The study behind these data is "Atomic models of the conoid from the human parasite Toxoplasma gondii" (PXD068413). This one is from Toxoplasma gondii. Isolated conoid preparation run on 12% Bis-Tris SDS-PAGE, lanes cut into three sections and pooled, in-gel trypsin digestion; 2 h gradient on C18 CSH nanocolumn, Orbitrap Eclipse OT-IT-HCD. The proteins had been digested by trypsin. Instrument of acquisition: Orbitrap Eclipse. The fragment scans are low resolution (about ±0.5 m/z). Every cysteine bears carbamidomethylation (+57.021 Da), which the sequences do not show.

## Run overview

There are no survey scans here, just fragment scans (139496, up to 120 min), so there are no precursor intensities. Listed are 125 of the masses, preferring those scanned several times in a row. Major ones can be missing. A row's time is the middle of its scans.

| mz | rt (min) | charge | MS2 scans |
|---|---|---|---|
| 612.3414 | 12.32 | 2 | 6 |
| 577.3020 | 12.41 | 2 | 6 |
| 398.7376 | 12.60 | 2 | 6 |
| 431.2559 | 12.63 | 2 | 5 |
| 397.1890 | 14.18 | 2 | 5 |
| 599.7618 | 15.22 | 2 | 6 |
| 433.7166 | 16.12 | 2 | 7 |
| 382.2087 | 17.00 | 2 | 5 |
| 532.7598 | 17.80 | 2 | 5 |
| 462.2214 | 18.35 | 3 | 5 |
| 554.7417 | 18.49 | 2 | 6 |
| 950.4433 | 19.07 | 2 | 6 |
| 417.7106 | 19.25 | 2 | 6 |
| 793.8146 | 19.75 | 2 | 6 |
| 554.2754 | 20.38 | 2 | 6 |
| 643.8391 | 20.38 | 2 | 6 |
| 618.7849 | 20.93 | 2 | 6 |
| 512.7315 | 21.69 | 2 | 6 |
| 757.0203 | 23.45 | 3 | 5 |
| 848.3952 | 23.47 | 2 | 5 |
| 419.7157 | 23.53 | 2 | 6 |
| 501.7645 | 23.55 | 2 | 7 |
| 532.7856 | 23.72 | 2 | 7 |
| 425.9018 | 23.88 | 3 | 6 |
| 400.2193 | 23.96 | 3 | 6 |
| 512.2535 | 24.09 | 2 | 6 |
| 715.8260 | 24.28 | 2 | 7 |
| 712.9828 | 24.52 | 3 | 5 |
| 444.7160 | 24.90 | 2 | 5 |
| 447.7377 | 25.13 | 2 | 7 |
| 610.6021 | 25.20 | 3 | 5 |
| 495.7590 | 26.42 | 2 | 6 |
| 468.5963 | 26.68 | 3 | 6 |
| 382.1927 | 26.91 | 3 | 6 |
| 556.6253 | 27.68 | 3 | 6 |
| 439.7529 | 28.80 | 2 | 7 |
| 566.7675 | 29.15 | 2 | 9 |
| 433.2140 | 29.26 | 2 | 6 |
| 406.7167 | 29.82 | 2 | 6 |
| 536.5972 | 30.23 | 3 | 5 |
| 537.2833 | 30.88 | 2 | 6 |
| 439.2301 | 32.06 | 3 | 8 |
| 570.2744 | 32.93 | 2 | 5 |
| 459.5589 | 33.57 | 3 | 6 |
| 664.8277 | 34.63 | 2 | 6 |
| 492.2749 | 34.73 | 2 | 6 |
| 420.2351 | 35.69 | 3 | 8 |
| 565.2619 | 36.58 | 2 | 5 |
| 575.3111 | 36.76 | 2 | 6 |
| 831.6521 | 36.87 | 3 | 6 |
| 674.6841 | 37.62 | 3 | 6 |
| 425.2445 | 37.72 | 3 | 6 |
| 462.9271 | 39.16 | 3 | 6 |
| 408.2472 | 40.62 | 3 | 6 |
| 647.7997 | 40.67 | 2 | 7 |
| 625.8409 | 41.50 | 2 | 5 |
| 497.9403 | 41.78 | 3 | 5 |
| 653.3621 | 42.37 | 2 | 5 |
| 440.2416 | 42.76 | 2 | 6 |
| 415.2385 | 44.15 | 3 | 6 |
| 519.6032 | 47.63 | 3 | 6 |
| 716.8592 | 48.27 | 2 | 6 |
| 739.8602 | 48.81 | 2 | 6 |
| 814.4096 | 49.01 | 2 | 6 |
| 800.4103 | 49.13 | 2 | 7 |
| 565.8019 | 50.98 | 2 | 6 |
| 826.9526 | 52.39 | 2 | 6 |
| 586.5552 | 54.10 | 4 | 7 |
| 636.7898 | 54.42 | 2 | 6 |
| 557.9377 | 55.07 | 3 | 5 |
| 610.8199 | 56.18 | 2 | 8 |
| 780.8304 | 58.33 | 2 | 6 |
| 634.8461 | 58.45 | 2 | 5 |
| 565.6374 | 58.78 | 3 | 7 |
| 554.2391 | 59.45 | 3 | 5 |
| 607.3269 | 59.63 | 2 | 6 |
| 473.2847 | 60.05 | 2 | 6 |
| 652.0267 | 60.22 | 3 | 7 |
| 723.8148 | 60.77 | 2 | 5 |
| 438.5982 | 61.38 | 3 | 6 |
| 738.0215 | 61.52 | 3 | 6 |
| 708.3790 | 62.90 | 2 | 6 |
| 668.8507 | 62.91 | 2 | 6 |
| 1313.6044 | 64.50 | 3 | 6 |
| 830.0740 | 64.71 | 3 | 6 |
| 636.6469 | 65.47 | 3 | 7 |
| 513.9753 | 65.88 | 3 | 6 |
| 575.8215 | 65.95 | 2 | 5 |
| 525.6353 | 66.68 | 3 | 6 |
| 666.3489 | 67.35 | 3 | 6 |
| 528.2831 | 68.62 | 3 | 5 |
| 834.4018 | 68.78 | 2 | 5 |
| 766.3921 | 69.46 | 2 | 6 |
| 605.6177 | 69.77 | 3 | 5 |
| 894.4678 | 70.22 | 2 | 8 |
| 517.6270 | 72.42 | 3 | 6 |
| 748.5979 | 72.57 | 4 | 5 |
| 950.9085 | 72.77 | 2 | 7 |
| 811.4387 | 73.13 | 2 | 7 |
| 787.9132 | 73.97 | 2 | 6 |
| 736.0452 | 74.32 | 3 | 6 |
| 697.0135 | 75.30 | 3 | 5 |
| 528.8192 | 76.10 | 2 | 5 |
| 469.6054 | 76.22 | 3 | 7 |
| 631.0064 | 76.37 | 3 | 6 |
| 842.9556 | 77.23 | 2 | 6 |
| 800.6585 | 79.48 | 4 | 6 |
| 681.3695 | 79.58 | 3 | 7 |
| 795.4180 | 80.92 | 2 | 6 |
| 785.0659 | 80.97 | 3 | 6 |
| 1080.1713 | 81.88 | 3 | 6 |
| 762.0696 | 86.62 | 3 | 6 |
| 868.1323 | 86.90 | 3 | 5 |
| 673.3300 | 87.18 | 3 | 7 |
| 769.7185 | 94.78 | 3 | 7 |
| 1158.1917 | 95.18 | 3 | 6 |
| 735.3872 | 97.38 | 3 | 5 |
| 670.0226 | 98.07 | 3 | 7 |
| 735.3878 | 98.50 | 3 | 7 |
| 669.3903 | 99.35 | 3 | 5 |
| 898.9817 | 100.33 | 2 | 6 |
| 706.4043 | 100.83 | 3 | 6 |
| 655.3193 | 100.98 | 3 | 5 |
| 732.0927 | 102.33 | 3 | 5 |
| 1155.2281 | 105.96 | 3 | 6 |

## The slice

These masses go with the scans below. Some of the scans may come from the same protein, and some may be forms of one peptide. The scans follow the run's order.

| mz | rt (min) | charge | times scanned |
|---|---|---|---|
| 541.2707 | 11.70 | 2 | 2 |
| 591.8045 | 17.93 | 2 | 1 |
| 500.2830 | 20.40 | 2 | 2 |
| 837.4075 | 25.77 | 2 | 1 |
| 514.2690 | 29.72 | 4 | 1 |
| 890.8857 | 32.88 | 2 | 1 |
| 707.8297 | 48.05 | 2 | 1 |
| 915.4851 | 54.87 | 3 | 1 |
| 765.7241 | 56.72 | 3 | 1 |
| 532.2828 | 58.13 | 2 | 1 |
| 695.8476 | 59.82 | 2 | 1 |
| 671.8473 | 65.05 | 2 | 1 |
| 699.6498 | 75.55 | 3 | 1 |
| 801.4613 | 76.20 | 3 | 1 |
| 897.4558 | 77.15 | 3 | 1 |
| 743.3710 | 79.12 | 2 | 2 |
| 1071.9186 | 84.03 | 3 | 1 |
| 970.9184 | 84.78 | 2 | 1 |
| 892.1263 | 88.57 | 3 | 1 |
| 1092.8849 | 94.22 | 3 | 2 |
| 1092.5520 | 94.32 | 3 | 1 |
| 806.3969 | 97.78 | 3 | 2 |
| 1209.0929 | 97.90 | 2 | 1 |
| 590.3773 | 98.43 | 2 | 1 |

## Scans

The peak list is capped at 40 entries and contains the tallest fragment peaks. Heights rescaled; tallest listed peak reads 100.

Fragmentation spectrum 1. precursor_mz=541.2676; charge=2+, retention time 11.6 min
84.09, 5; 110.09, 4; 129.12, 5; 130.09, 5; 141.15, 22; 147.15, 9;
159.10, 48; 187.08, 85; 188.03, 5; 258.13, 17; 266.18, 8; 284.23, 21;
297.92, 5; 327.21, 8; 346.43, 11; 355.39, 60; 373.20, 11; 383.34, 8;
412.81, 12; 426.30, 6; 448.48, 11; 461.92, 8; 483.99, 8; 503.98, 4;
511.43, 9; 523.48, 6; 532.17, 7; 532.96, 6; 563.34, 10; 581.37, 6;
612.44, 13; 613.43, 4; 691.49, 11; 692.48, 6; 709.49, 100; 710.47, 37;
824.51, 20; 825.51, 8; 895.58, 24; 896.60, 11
Ion assignments:
147.15  y1
284.23  y2
383.34  y3
511.43  y4
612.44  y5
709.49  y6
355.39  y6^2
824.51  y7
412.81  y7^2
895.58  y8
448.48  y8^2
187.08  b2
258.13  b3
373.20  b4
129.12  y1-H2O
130.09  y1-NH3
266.18  y2-H2O
297.92  y5-H2O^2
691.49  y6-H2O
346.43  y6-H2O^2
503.98  y9-H2O^2
159.10  a2
110.09  H immonium
613.43  y5 iso1
710.47  y6 iso1
825.51  y7 iso1
896.60  y8 iso1
Best candidate: GEADPTQVHK, confident, 99%
Source protein: Tubulin gamma chain (TGME49_226870, S8F111)

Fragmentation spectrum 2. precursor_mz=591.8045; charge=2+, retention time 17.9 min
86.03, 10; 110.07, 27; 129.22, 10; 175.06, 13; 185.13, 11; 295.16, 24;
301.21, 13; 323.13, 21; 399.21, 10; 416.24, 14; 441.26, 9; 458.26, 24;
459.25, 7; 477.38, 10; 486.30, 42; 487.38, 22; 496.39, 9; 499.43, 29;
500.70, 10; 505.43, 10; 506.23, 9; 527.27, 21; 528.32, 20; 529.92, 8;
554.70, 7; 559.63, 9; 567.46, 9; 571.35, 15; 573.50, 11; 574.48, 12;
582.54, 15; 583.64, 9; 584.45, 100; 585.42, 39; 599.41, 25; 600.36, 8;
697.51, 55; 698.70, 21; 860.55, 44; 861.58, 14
Ion assignments:
175.06  y1
416.24  y4
487.38  y5
584.45  y6
697.51  y7
860.55  y8
499.43  y9^2
323.13  b4
486.30  b5
599.41  b6
301.21  y3-H2O
399.21  y4-NH3
295.16  a4
458.26  a5
571.35  a6
110.07  H immonium
585.42  y6 iso1
600.36  b6 iso1
698.70  y7 iso1
861.58  y8 iso1
Best candidate: GGAHYLPAPSGR, confident, 99%
Source protein: Dolichyl-diphosphooligosaccharide--protein glycosyltransferase (TGME49_203970, S8F2R5)

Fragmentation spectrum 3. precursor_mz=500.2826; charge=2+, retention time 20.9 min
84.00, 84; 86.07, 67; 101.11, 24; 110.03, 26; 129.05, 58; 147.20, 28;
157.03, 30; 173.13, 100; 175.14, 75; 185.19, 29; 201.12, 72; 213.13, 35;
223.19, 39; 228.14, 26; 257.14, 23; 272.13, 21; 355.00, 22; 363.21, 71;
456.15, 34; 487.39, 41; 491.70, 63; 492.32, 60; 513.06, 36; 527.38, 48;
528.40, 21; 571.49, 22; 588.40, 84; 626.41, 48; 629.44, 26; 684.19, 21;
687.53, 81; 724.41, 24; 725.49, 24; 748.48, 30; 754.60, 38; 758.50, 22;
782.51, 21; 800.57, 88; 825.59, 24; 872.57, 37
Ion assignments:
527.38  y5
626.41  y6
754.60  y8
825.59  y9
157.03  b2-H2O
147.20  a2
175.14  y1 or b2
228.14  b3-H2O or y2-H2O
491.70  p-H2O^2
86.07  L/I immonium
528.40  y5 iso1
Best candidate: SSAGAVAPLAR, confident, 99%
Source protein: Uncharacterized protein (TGRH88_056020, A0A7J6JZ91)

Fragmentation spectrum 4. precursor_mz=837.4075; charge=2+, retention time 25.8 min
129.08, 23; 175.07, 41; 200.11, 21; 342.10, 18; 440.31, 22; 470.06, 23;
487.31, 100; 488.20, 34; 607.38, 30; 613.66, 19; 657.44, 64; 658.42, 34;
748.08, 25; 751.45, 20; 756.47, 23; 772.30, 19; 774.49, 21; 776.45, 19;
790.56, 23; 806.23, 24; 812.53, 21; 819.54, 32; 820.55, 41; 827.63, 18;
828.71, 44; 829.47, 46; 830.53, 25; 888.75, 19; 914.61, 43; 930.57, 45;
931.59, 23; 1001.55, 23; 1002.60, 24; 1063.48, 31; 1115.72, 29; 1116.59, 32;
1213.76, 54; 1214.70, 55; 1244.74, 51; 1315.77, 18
Ion assignments:
175.07  y1
772.30  y7
829.47  y8
930.57  y9
1116.59  y11
1213.76  y12
607.38  y12^2
200.11  b2
812.53  y8-NH3
828.71  p-H2O^2
830.53  y8 iso1
931.59  y9 iso1
Best candidate: QASSSPSVTGGVQTPDR, confident, 99%
Source protein: Uncharacterized protein (TGRH88_056020, A0A7J6JZ91)

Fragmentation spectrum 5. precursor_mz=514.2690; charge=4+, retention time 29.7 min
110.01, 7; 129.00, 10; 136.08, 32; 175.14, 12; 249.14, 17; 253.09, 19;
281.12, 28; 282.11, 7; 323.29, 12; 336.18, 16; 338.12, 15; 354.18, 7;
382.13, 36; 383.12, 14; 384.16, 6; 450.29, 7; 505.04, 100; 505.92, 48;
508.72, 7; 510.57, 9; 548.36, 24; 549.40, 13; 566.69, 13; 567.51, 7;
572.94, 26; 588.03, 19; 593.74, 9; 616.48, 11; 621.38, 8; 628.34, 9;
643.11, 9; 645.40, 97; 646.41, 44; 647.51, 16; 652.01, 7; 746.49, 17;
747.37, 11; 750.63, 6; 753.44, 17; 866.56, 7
Ion assignments:
175.14  y1
548.36  y6
572.94  y12^2
382.13  y12^3
616.48  y13^2
652.01  y14^2
129.00  b2
643.11  y14-H2O^2 or y21^3
110.01  H immonium
Best candidate: GALSPAAALASPPHHGAGTSAGR, fairly confident, 90%
Source protein: Uncharacterized protein (TGRH88_056020, A0A7J6JZ91)

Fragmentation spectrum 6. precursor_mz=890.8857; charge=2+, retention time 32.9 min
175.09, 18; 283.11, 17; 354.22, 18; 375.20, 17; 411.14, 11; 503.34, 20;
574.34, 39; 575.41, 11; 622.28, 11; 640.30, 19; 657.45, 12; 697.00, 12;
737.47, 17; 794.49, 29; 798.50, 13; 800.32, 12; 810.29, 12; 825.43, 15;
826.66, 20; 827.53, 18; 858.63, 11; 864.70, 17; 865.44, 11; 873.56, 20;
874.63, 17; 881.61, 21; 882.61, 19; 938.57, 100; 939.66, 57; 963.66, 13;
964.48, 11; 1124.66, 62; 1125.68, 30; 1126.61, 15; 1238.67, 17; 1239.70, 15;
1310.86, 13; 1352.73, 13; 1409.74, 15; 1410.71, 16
Ion assignments:
175.09  y1
375.20  y3
503.34  y4
574.34  y5
737.47  y6
794.49  y7
881.61  y8
938.57  y9
1124.66  y10
1238.67  y11
1352.73  y12
1409.74  y13
826.66  y17^2
657.45  b8
283.11  b4-H2O
354.22  b5-H2O
411.14  b6-H2O
640.30  b8-NH3
825.43  b9-H2O
575.41  y5 iso1
939.66  y9 iso1
1125.68  y10 iso1
1239.70  y11 iso1
1410.71  y13 iso1
Best candidate: EGGGAGNNWGSGYAQAER, confident, 99%
Source protein: Tubulin gamma chain (TGME49_226870, S8F111)

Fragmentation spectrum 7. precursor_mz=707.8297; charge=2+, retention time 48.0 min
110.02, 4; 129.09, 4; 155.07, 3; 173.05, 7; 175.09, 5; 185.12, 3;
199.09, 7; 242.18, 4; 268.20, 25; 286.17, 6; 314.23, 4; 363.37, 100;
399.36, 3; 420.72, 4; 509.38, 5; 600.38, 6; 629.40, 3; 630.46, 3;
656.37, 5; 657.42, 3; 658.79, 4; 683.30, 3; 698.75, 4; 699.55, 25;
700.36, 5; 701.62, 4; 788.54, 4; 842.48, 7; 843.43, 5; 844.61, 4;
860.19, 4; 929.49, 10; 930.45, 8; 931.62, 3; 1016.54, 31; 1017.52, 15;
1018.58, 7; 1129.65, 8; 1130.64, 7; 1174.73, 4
Ion assignments:
509.38  y4
656.37  y5
842.48  y7
929.49  y8
1016.54  y9
1129.65  y10
286.17  b3
399.36  b4
630.46  b7
155.07  b2-H2O
268.20  b3-H2O
930.45  y8 iso1
1017.52  y9 iso1
1130.64  y10 iso1
Best candidate: ATLLSSGEFCSDK, confident, 99%
Source protein: Dolichyl-diphosphooligosaccharide--protein glycosyltransferase (TGME49_203970, S8F2R5)

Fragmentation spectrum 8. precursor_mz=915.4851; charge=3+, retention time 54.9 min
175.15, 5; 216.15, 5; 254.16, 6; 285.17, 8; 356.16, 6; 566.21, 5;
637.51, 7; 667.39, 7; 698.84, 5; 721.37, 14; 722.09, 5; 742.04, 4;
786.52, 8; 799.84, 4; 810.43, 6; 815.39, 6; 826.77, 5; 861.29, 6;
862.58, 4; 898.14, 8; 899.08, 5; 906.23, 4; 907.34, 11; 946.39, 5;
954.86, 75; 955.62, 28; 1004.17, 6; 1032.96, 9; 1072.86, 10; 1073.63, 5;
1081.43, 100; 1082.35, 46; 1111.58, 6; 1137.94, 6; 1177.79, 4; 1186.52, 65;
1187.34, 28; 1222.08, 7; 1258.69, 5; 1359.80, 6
Ion assignments:
175.15  y1
742.04  y14^2
862.58  y17^2
906.23  y18^2
954.86  y19^2
1004.17  y20^2
1032.96  y21^2
1081.43  y22^2
1137.94  y23^2
1186.52  y24^2
216.15  b2
285.17  b3-H2O
356.16  b4-H2O
566.21  b6-H2O
721.37  b8-NH3 or y22^3
Best candidate: TNSAPLPGVPSAGLSPGQRPVGATQQTR, confident, 99%
Source protein: Uncharacterized protein (TGRH88_056020, A0A7J6JZ91)

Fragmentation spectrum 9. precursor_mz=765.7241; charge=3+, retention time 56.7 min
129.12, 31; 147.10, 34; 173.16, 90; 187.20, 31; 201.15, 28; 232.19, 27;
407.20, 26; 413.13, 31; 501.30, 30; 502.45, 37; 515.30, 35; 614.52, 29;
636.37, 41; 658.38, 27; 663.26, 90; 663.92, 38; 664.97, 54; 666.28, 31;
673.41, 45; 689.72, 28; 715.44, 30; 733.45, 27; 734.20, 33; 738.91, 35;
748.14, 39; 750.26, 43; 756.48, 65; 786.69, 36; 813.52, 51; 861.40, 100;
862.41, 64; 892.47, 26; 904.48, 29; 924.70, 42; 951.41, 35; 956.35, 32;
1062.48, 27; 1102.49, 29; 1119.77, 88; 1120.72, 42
Ion assignments:
501.30  y4
673.41  y6
786.69  y7
666.28  b7
813.52  b8
407.20  b8^2
663.26  b14^2
892.47  b9-H2O
689.72  b15-H2O^2
Best candidate: TPNPAQGM(+15.99)PQASAGALLATPTQR as its M+1 isotope, tentative, 60% or other, tentative, 40%
Source protein: Uncharacterized protein (TGRH88_056020, A0A7J6JZ91), if the peptide is right

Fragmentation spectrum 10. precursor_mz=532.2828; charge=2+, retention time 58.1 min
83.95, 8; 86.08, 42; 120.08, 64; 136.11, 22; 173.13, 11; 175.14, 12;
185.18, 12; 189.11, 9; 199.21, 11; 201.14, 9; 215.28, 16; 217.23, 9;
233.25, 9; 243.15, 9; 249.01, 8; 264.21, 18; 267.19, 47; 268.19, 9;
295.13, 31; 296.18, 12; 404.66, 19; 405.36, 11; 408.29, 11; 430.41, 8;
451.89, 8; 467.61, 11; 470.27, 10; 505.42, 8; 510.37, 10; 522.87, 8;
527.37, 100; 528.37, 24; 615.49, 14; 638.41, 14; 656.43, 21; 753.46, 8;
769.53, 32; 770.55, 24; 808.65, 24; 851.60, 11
Ion assignments:
175.14  y1
430.41  y4
527.37  y5
264.21  y5^2
656.43  y6
769.53  y7
295.13  b2
408.29  b3
510.37  y5-NH3
638.41  y6-H2O
267.19  a2
86.08  L/I immonium
528.37  y5 iso1
Best candidate: FFLEPPASR, confident, 99%
Source protein: Dolichyl-diphosphooligosaccharide--protein glycosyltransferase (TGME49_203970, S8F2R5)

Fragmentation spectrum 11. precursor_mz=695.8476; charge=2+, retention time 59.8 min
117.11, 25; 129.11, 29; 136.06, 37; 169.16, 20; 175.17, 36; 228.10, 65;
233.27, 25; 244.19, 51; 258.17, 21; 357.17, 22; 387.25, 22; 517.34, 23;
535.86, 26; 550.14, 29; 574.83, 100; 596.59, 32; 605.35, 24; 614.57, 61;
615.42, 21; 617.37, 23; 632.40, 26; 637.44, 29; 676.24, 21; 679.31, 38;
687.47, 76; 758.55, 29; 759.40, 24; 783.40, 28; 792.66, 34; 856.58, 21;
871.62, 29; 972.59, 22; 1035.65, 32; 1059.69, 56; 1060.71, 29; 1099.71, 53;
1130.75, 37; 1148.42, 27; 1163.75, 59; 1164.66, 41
Ion assignments:
175.17  y1
550.14  y4
679.31  y5
792.66  y6
1163.75  y9
228.10  b2
357.17  b3
637.44  y10-H2O^2
1164.66  y9 iso1
Best candidate: VQEELLEM(+15.99)IDR, leaning, 80% or other, doubtful, 20%
Source protein: Tubulin gamma chain (TGME49_226870, S8F111), if the peptide is right

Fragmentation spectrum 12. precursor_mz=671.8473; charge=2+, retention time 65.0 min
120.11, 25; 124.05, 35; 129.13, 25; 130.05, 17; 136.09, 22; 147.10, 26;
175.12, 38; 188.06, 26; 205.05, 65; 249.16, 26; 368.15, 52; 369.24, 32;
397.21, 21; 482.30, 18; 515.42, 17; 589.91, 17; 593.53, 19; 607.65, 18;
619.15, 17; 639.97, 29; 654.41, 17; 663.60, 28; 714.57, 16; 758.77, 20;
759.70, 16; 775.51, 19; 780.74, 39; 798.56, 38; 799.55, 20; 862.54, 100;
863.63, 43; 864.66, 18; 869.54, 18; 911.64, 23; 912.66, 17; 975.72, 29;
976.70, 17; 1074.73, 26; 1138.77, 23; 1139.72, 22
Ion assignments:
175.12  y1
515.42  y4
775.51  y6
862.54  y7
975.72  y8
1138.77  y9
205.05  b2
368.15  b3
188.06  b2-NH3
136.09  Y immonium
863.63  y7 iso1
976.70  y8 iso1
Best candidate: GM(+15.99)YISM(+15.99)LNIIR, confident, 99%
Source protein: Tubulin gamma chain (TGME49_226870, S8F111)

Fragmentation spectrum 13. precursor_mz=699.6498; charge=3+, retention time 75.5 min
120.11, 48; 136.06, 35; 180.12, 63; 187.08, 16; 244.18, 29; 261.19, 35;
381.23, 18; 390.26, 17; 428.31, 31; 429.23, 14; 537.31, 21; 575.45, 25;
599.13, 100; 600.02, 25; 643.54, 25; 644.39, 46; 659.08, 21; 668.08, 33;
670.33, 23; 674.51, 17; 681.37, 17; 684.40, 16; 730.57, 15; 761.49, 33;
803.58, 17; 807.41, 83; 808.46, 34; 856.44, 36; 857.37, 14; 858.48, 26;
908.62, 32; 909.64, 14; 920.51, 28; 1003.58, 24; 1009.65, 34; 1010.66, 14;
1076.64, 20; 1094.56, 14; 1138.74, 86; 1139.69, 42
Ion assignments:
187.08  y2
381.23  y4
537.31  y6
684.40  y7
856.44  y9
1003.58  y10
644.39  b6
807.41  b7
920.51  b8
1094.56  b10
670.33  b19^3
120.11  F immonium
136.06  Y immonium
808.46  b7 iso1
857.37  y9 iso1
Best candidate: RAEGDDYLSSFGDFGVGHPA, fairly confident, 90%
Source protein: Tubulin gamma chain (TGME49_226870, S8F111)

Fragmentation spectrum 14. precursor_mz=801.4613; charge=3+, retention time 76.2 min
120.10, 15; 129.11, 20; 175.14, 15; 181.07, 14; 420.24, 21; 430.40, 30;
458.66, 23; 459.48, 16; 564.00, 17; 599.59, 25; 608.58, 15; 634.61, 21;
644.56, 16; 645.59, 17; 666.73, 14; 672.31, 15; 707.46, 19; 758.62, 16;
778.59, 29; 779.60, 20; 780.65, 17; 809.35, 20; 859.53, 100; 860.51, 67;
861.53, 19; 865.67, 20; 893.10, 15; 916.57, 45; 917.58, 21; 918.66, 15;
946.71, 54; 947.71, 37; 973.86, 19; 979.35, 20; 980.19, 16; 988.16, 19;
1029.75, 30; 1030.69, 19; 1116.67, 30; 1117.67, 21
Ion assignments:
420.24  y4
859.53  y8
430.40  y8^2
1029.75  y10
1116.67  y11
778.59  b8
946.71  b10
608.58  b13^2
129.11  y1-H2O
564.00  b12-H2O^2
599.59  b13-H2O^2
860.51  y8 iso1
947.71  b10 iso1
1030.69  y10 iso1
1117.67  y11 iso1
Best candidate: KPLVGGLLPAPTAASGLPQDVSSVK, fairly confident, 90%
Source protein: Uncharacterized protein (TGRH88_056020, A0A7J6JZ91)

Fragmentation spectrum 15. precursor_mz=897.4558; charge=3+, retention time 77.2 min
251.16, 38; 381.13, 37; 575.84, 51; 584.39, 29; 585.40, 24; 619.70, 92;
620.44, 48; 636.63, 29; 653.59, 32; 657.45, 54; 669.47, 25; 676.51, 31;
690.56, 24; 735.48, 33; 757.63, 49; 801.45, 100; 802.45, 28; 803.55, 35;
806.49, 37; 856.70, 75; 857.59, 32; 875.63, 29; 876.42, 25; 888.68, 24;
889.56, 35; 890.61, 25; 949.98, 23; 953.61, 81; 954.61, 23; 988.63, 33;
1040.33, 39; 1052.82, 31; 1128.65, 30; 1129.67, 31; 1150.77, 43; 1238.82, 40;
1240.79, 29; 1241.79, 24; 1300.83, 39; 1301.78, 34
Ion assignments:
735.48  y7
806.49  y8
953.61  y9
1052.82  y10
1240.79  y12
251.16  b2
584.39  b10^2
1238.82  b11
676.51  b12^2
954.61  y9 iso1
1241.79  y12 iso1
Best candidate: IHNPSFQQTNALVSTVM(+15.99)AASTSTLR, fairly confident, 90%
Source protein: Tubulin gamma chain (TGME49_226870, S8F111)

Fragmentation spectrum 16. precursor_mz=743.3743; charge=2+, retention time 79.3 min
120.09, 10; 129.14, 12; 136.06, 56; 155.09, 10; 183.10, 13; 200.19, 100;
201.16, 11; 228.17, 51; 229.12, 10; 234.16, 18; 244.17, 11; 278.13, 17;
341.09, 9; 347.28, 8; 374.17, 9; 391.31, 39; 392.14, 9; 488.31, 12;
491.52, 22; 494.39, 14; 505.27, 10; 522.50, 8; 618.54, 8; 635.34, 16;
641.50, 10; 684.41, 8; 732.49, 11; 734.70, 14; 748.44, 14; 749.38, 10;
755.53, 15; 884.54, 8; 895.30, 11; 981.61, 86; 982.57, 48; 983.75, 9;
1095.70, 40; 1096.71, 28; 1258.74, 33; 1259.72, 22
Ion assignments:
234.16  y2
347.28  y3
494.39  y4
641.50  y5
755.53  y6
884.54  y7
981.61  y8
491.52  y8^2
1095.70  y9
1258.74  y10
228.17  b2
391.31  b3
505.27  b4
129.14  y1-H2O
374.17  b3-NH3
488.31  b4-NH3
200.19  a2
734.70  p-H2O^2
120.09  F immonium
136.06  Y immonium
392.14  b3 iso1
982.57  y8 iso1
1096.71  y9 iso1
1259.72  y10 iso1
Best candidate: NLYNPENFFISK, confident, 99%
Source protein: Tubulin gamma chain (TGME49_226870, S8F111)

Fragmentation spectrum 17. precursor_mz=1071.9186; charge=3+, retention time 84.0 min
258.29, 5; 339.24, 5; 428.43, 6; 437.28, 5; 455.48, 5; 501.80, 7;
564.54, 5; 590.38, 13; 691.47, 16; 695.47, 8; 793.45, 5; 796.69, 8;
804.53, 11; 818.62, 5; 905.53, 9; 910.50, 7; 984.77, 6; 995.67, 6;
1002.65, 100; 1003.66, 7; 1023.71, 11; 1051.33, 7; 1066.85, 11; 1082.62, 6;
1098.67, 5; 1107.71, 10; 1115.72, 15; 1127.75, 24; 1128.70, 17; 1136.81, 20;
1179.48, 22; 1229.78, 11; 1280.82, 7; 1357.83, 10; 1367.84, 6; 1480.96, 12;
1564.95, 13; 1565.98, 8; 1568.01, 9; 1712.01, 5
Ion assignments:
818.62  y8
1127.75  y11
564.54  y11^2
1564.95  y16
1066.85  y22^2
1082.62  b11
590.38  b12^2
258.29  y2-NH3
1280.82  y13-NH3
1179.48  y25^2 or b12
1128.70  y11 iso1
1565.98  y16 iso1
Best candidate: SLSPLETEPGAPGAQTLPVAAVPLVASAQGEKK, tentative, 60% or other, tentative, 40%
Source protein: Uncharacterized protein (TGRH88_056020, A0A7J6JZ91), if the peptide is right

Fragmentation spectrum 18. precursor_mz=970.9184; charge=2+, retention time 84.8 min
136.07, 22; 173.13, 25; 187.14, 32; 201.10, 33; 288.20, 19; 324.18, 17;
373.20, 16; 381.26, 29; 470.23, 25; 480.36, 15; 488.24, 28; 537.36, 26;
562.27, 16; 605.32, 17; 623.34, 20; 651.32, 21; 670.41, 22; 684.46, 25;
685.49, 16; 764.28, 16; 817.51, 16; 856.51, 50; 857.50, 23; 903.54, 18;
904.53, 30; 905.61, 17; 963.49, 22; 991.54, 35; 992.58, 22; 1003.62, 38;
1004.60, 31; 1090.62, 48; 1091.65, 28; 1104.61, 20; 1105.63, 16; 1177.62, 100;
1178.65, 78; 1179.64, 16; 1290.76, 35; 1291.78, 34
Compared with scan 13, the neutral mass is about 156.11 Da lighter. The peaks in common include that scan's y2, y4, y6, y7, y9 and y10. Moved by the same mass: scan 13's b6 to 488.24 (b5 here), b7 to 651.32 (b6 here), b8 to 764.28 (b7 here).
Ion assignments:
187.14  y2
324.18  y3
381.26  y4
480.36  y5
537.36  y6
684.46  y7
856.51  y9
1003.62  y10
1090.62  y11
1177.62  y12
1290.76  y13
201.10  b2
373.20  b4
488.24  b5
651.32  b6
764.28  b7
470.23  b5-H2O
173.13  a2
623.34  a6
136.07  Y immonium
857.50  y9 iso1
1004.60  y10 iso1
1091.65  y11 iso1
1178.65  y12 iso1
1291.78  y13 iso1
Best candidate: AEGDDYLSSFGDFGVGHPA, confident, 99%
Source protein: Tubulin gamma chain (TGME49_226870, S8F111)

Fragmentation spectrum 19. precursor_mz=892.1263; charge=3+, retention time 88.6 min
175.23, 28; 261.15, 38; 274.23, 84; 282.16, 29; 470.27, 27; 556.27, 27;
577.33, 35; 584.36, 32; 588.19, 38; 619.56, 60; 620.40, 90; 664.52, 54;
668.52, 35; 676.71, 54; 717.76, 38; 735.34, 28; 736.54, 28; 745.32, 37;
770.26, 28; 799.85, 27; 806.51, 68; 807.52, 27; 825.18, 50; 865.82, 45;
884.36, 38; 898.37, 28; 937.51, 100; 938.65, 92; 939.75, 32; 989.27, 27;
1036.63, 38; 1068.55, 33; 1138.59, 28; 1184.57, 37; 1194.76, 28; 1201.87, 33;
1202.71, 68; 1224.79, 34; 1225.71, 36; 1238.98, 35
Relative to scan 15, the neutral mass is about 15.99 Da lighter. Recurring here: scan 15's b10^2, b12^2, y7 and y8. Moved by the same mass: scan 15's y9 to 937.51, y10 to 1036.63, y12 to 1224.79.
Ion assignments:
175.23  y1
577.33  y5
664.52  y6
735.34  y7
806.51  y8
937.51  y9
1036.63  y10
1224.79  y12
584.36  b10^2
676.71  b12^2
807.52  y8 iso1
Best candidate: IHNPSFQQTNALVSTVMAASTSTLR, fairly confident, 90%
Source protein: Tubulin gamma chain (TGME49_226870, S8F111)

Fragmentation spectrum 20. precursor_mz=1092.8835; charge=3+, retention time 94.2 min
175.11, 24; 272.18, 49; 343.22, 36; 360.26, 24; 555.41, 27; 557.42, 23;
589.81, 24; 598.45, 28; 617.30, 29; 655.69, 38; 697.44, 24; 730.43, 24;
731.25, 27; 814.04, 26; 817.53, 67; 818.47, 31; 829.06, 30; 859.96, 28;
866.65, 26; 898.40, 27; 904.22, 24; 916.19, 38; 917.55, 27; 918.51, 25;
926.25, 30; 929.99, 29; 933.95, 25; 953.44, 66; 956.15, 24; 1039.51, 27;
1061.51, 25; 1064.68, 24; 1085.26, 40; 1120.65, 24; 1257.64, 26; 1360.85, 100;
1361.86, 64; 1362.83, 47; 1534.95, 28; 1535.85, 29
Ion assignments:
175.11  y1
360.26  y3
617.30  y5
730.43  y6
817.53  y7
1360.85  y12
1534.95  y14
1061.51  y21^2
272.18  b3
343.22  b4
598.45  b7
697.44  b8
898.40  y8-H2O or a11
916.19  y18-H2O^2 or y8
818.47  y7 iso1
1361.86  y12 iso1
1535.85  y14 iso1
Best candidate: SALAPSAVAGTVEADSATAASSPSLFVSLEQGQR as its M+1 isotope, fairly confident, 90%
Source protein: Uncharacterized protein (TGRH88_056020, A0A7J6JZ91)

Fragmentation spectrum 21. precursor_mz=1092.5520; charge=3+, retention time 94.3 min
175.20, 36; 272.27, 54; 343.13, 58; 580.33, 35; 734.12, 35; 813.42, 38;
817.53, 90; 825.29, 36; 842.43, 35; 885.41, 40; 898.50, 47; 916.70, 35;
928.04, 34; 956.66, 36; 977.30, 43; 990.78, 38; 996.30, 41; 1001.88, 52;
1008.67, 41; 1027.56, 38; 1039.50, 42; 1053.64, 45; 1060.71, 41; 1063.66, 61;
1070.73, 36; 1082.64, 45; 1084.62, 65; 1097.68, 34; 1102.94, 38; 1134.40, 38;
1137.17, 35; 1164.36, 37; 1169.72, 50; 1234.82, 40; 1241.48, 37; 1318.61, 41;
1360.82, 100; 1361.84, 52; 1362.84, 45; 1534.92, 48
Ion assignments:
175.20  y1
817.53  y7
916.70  y8
1063.66  y9
1360.82  y12
1534.92  y14
272.27  b3
1361.84  y12 iso1
Best candidate: SALAPSAVAGTVEADSATAASSPSLFVSLEQGQR, fairly confident, 90%
Source protein: Uncharacterized protein (TGRH88_056020, A0A7J6JZ91)

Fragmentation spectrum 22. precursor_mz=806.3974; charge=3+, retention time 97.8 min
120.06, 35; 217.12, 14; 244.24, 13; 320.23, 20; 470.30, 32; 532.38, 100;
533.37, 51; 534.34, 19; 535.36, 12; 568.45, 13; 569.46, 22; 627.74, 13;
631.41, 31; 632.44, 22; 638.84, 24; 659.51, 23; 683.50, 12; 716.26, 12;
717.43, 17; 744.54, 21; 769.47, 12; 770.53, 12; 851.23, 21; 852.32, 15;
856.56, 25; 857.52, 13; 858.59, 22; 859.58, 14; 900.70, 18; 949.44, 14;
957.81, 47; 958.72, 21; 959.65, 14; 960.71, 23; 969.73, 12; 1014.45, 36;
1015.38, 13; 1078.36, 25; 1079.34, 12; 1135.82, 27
Ion assignments:
470.30  y4
569.46  y5
769.47  y7
856.56  y8
969.73  y9
568.45  b9^2
659.51  b11-H2O^2
1014.45  b18-H2O^2
320.23  a3
857.52  y8 iso1
Best candidate: YPSYM(+15.99)NTDM(+15.99)LSLISSLVPTPR, fairly confident, 90%
Source protein: Tubulin gamma chain (TGME49_226870, S8F111)

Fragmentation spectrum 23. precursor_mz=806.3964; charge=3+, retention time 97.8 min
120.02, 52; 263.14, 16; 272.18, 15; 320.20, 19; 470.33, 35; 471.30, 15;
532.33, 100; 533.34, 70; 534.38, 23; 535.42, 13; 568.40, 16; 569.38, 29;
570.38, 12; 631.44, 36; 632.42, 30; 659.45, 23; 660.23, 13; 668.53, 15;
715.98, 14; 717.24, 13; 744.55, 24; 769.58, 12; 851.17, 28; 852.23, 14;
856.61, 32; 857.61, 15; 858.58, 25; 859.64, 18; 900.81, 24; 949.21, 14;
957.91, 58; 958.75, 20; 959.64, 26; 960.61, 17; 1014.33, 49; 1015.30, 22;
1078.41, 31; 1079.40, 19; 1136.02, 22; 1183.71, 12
The same precursor as scan 22 and at about the same time. Shared peaks include that scan's b9^2, y4, y5, y7 and y8.
Ion assignments:
272.18  y2
470.33  y4
569.38  y5
769.58  y7
856.61  y8
568.40  b9^2
668.53  b11^2
659.45  b11-H2O^2
1014.33  b18-H2O^2
320.20  a3
471.30  y4 iso1
570.38  y5 iso1
857.61  y8 iso1
Best candidate: YPSYM(+15.99)NTDM(+15.99)LSLISSLVPTPR, fairly confident, 90%
Source protein: Tubulin gamma chain (TGME49_226870, S8F111)

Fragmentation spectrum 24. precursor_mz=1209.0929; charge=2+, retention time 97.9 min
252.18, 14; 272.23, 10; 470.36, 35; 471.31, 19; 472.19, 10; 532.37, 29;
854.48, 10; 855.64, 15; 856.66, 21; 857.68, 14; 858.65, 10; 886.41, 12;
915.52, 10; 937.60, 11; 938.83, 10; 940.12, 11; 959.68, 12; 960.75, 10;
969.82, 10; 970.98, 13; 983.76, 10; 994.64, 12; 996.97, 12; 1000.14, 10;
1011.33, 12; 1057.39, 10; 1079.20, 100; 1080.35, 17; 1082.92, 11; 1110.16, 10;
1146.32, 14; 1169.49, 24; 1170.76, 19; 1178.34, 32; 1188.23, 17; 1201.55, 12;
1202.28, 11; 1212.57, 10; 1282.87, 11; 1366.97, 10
The same neutral mass as scan 22, in a different charge state and at about the same time. Shared peaks include scan 22's y4, y8 and y9.
Ion assignments:
272.23  y2
470.36  y4
856.66  y8
969.82  y9
1082.92  y10
1282.87  y12
1079.20  y19^2
857.68  y8 iso1
Best candidate: YPSYM(+15.99)NTDM(+15.99)LSLISSLVPTPR, fairly confident, 90%
Source protein: Tubulin gamma chain (TGME49_226870, S8F111)

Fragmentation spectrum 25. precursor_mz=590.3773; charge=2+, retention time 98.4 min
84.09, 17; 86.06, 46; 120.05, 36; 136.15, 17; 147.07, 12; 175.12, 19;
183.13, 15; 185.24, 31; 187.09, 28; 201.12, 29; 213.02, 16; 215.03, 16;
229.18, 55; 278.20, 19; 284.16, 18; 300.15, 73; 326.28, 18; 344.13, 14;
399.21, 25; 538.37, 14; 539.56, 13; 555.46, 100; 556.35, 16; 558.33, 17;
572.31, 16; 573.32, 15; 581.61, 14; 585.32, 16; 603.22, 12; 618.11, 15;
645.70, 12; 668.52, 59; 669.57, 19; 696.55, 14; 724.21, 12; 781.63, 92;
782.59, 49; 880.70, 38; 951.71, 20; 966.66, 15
Ion assignments:
175.12  y1
555.46  y5
278.20  y5^2
668.52  y6
781.63  y7
880.70  y8
951.71  y9
229.18  b2
300.15  b3
399.21  b4
538.37  y5-NH3
201.12  a2
581.61  p-H2O^2
86.06  L/I immonium
556.35  y5 iso1
669.57  y6 iso1
782.59  y7 iso1
Best candidate: DLAVLLPALVR, confident, 99%
Source protein: Uncharacterized protein (TGME49_237840, A0A125YT47)

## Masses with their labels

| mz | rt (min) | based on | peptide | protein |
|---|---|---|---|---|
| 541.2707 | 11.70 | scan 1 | GEADPTQVHK | Tubulin gamma chain (S8F111) |
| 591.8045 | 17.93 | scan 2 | GGAHYLPAPSGR | Dolichyl-diphosphooligosaccharide--protein glycosyltransferase (S8F2R5) |
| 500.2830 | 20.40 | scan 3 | SSAGAVAPLAR | Uncharacterized protein (A0A7J6JZ91) |
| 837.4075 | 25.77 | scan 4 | QASSSPSVTGGVQTPDR | Uncharacterized protein (A0A7J6JZ91) |
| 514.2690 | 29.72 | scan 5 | GALSPAAALASPPHHGAGTSAGR | Uncharacterized protein (A0A7J6JZ91) |
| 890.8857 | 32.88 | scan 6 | EGGGAGNNWGSGYAQAER | Tubulin gamma chain (S8F111) |
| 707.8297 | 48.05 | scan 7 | ATLLSSGEFCSDK | Dolichyl-diphosphooligosaccharide--protein glycosyltransferase (S8F2R5) |
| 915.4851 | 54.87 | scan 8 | TNSAPLPGVPSAGLSPGQRPVGATQQTR | Uncharacterized protein (A0A7J6JZ91) |
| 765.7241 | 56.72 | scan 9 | TPNPAQGM(+15.99)PQASAGALLATPTQR as its M+1 isotope (uncertain) | Uncharacterized protein (A0A7J6JZ91), if the peptide is right |
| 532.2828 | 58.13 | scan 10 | FFLEPPASR | Dolichyl-diphosphooligosaccharide--protein glycosyltransferase (S8F2R5) |
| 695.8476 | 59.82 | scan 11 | VQEELLEM(+15.99)IDR (uncertain) | Tubulin gamma chain (S8F111), if the peptide is right |
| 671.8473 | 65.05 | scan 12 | GM(+15.99)YISM(+15.99)LNIIR | Tubulin gamma chain (S8F111) |
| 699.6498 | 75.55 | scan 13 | RAEGDDYLSSFGDFGVGHPA | Tubulin gamma chain (S8F111) |
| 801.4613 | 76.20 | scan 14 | KPLVGGLLPAPTAASGLPQDVSSVK | Uncharacterized protein (A0A7J6JZ91) |
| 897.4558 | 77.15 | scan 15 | IHNPSFQQTNALVSTVM(+15.99)AASTSTLR | Tubulin gamma chain (S8F111) |
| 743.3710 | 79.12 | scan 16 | NLYNPENFFISK | Tubulin gamma chain (S8F111) |
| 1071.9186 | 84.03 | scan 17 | SLSPLETEPGAPGAQTLPVAAVPLVASAQGEKK (uncertain) | Uncharacterized protein (A0A7J6JZ91), if the peptide is right |
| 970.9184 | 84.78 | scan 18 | AEGDDYLSSFGDFGVGHPA | Tubulin gamma chain (S8F111) |
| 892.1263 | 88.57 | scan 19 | IHNPSFQQTNALVSTVMAASTSTLR | Tubulin gamma chain (S8F111) |
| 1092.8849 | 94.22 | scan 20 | SALAPSAVAGTVEADSATAASSPSLFVSLEQGQR as its M+1 isotope | Uncharacterized protein (A0A7J6JZ91) |
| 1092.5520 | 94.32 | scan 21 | SALAPSAVAGTVEADSATAASSPSLFVSLEQGQR | Uncharacterized protein (A0A7J6JZ91) |
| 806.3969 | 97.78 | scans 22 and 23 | YPSYM(+15.99)NTDM(+15.99)LSLISSLVPTPR | Tubulin gamma chain (S8F111) |
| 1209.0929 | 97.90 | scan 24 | YPSYM(+15.99)NTDM(+15.99)LSLISSLVPTPR | Tubulin gamma chain (S8F111) |
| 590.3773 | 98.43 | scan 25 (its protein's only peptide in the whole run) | DLAVLLPALVR | Uncharacterized protein (A0A125YT47) (rests on one peptide) |

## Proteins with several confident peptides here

- Scans 1, 6, 12, 13, 15, 16, 18, 19, 22, 23 and 24: 8 peptides of Tubulin gamma chain (TGME49_226870, S8F111). These scans cover residues 86-115, 223-268, 315-335 and 442-461 of its 461 residues. Scan 11 may belong here too.
- Scans 2, 7 and 10: 3 peptides of Dolichyl-diphosphooligosaccharide--protein glycosyltransferase (TGME49_203970, S8F2R5). These scans cover residues 365-376, 449-461 and 558-566 of its 680 residues.
- Scans 3, 4, 5, 8, 14, 20 and 21: 6 peptides of Uncharacterized protein (TGRH88_056020, A0A7J6JZ91). These scans cover residues 275-299, 404-414, 533-549, 625-658, 706-728 and 911-938 of its 1327 residues. Scans 9 and 17 may belong here too.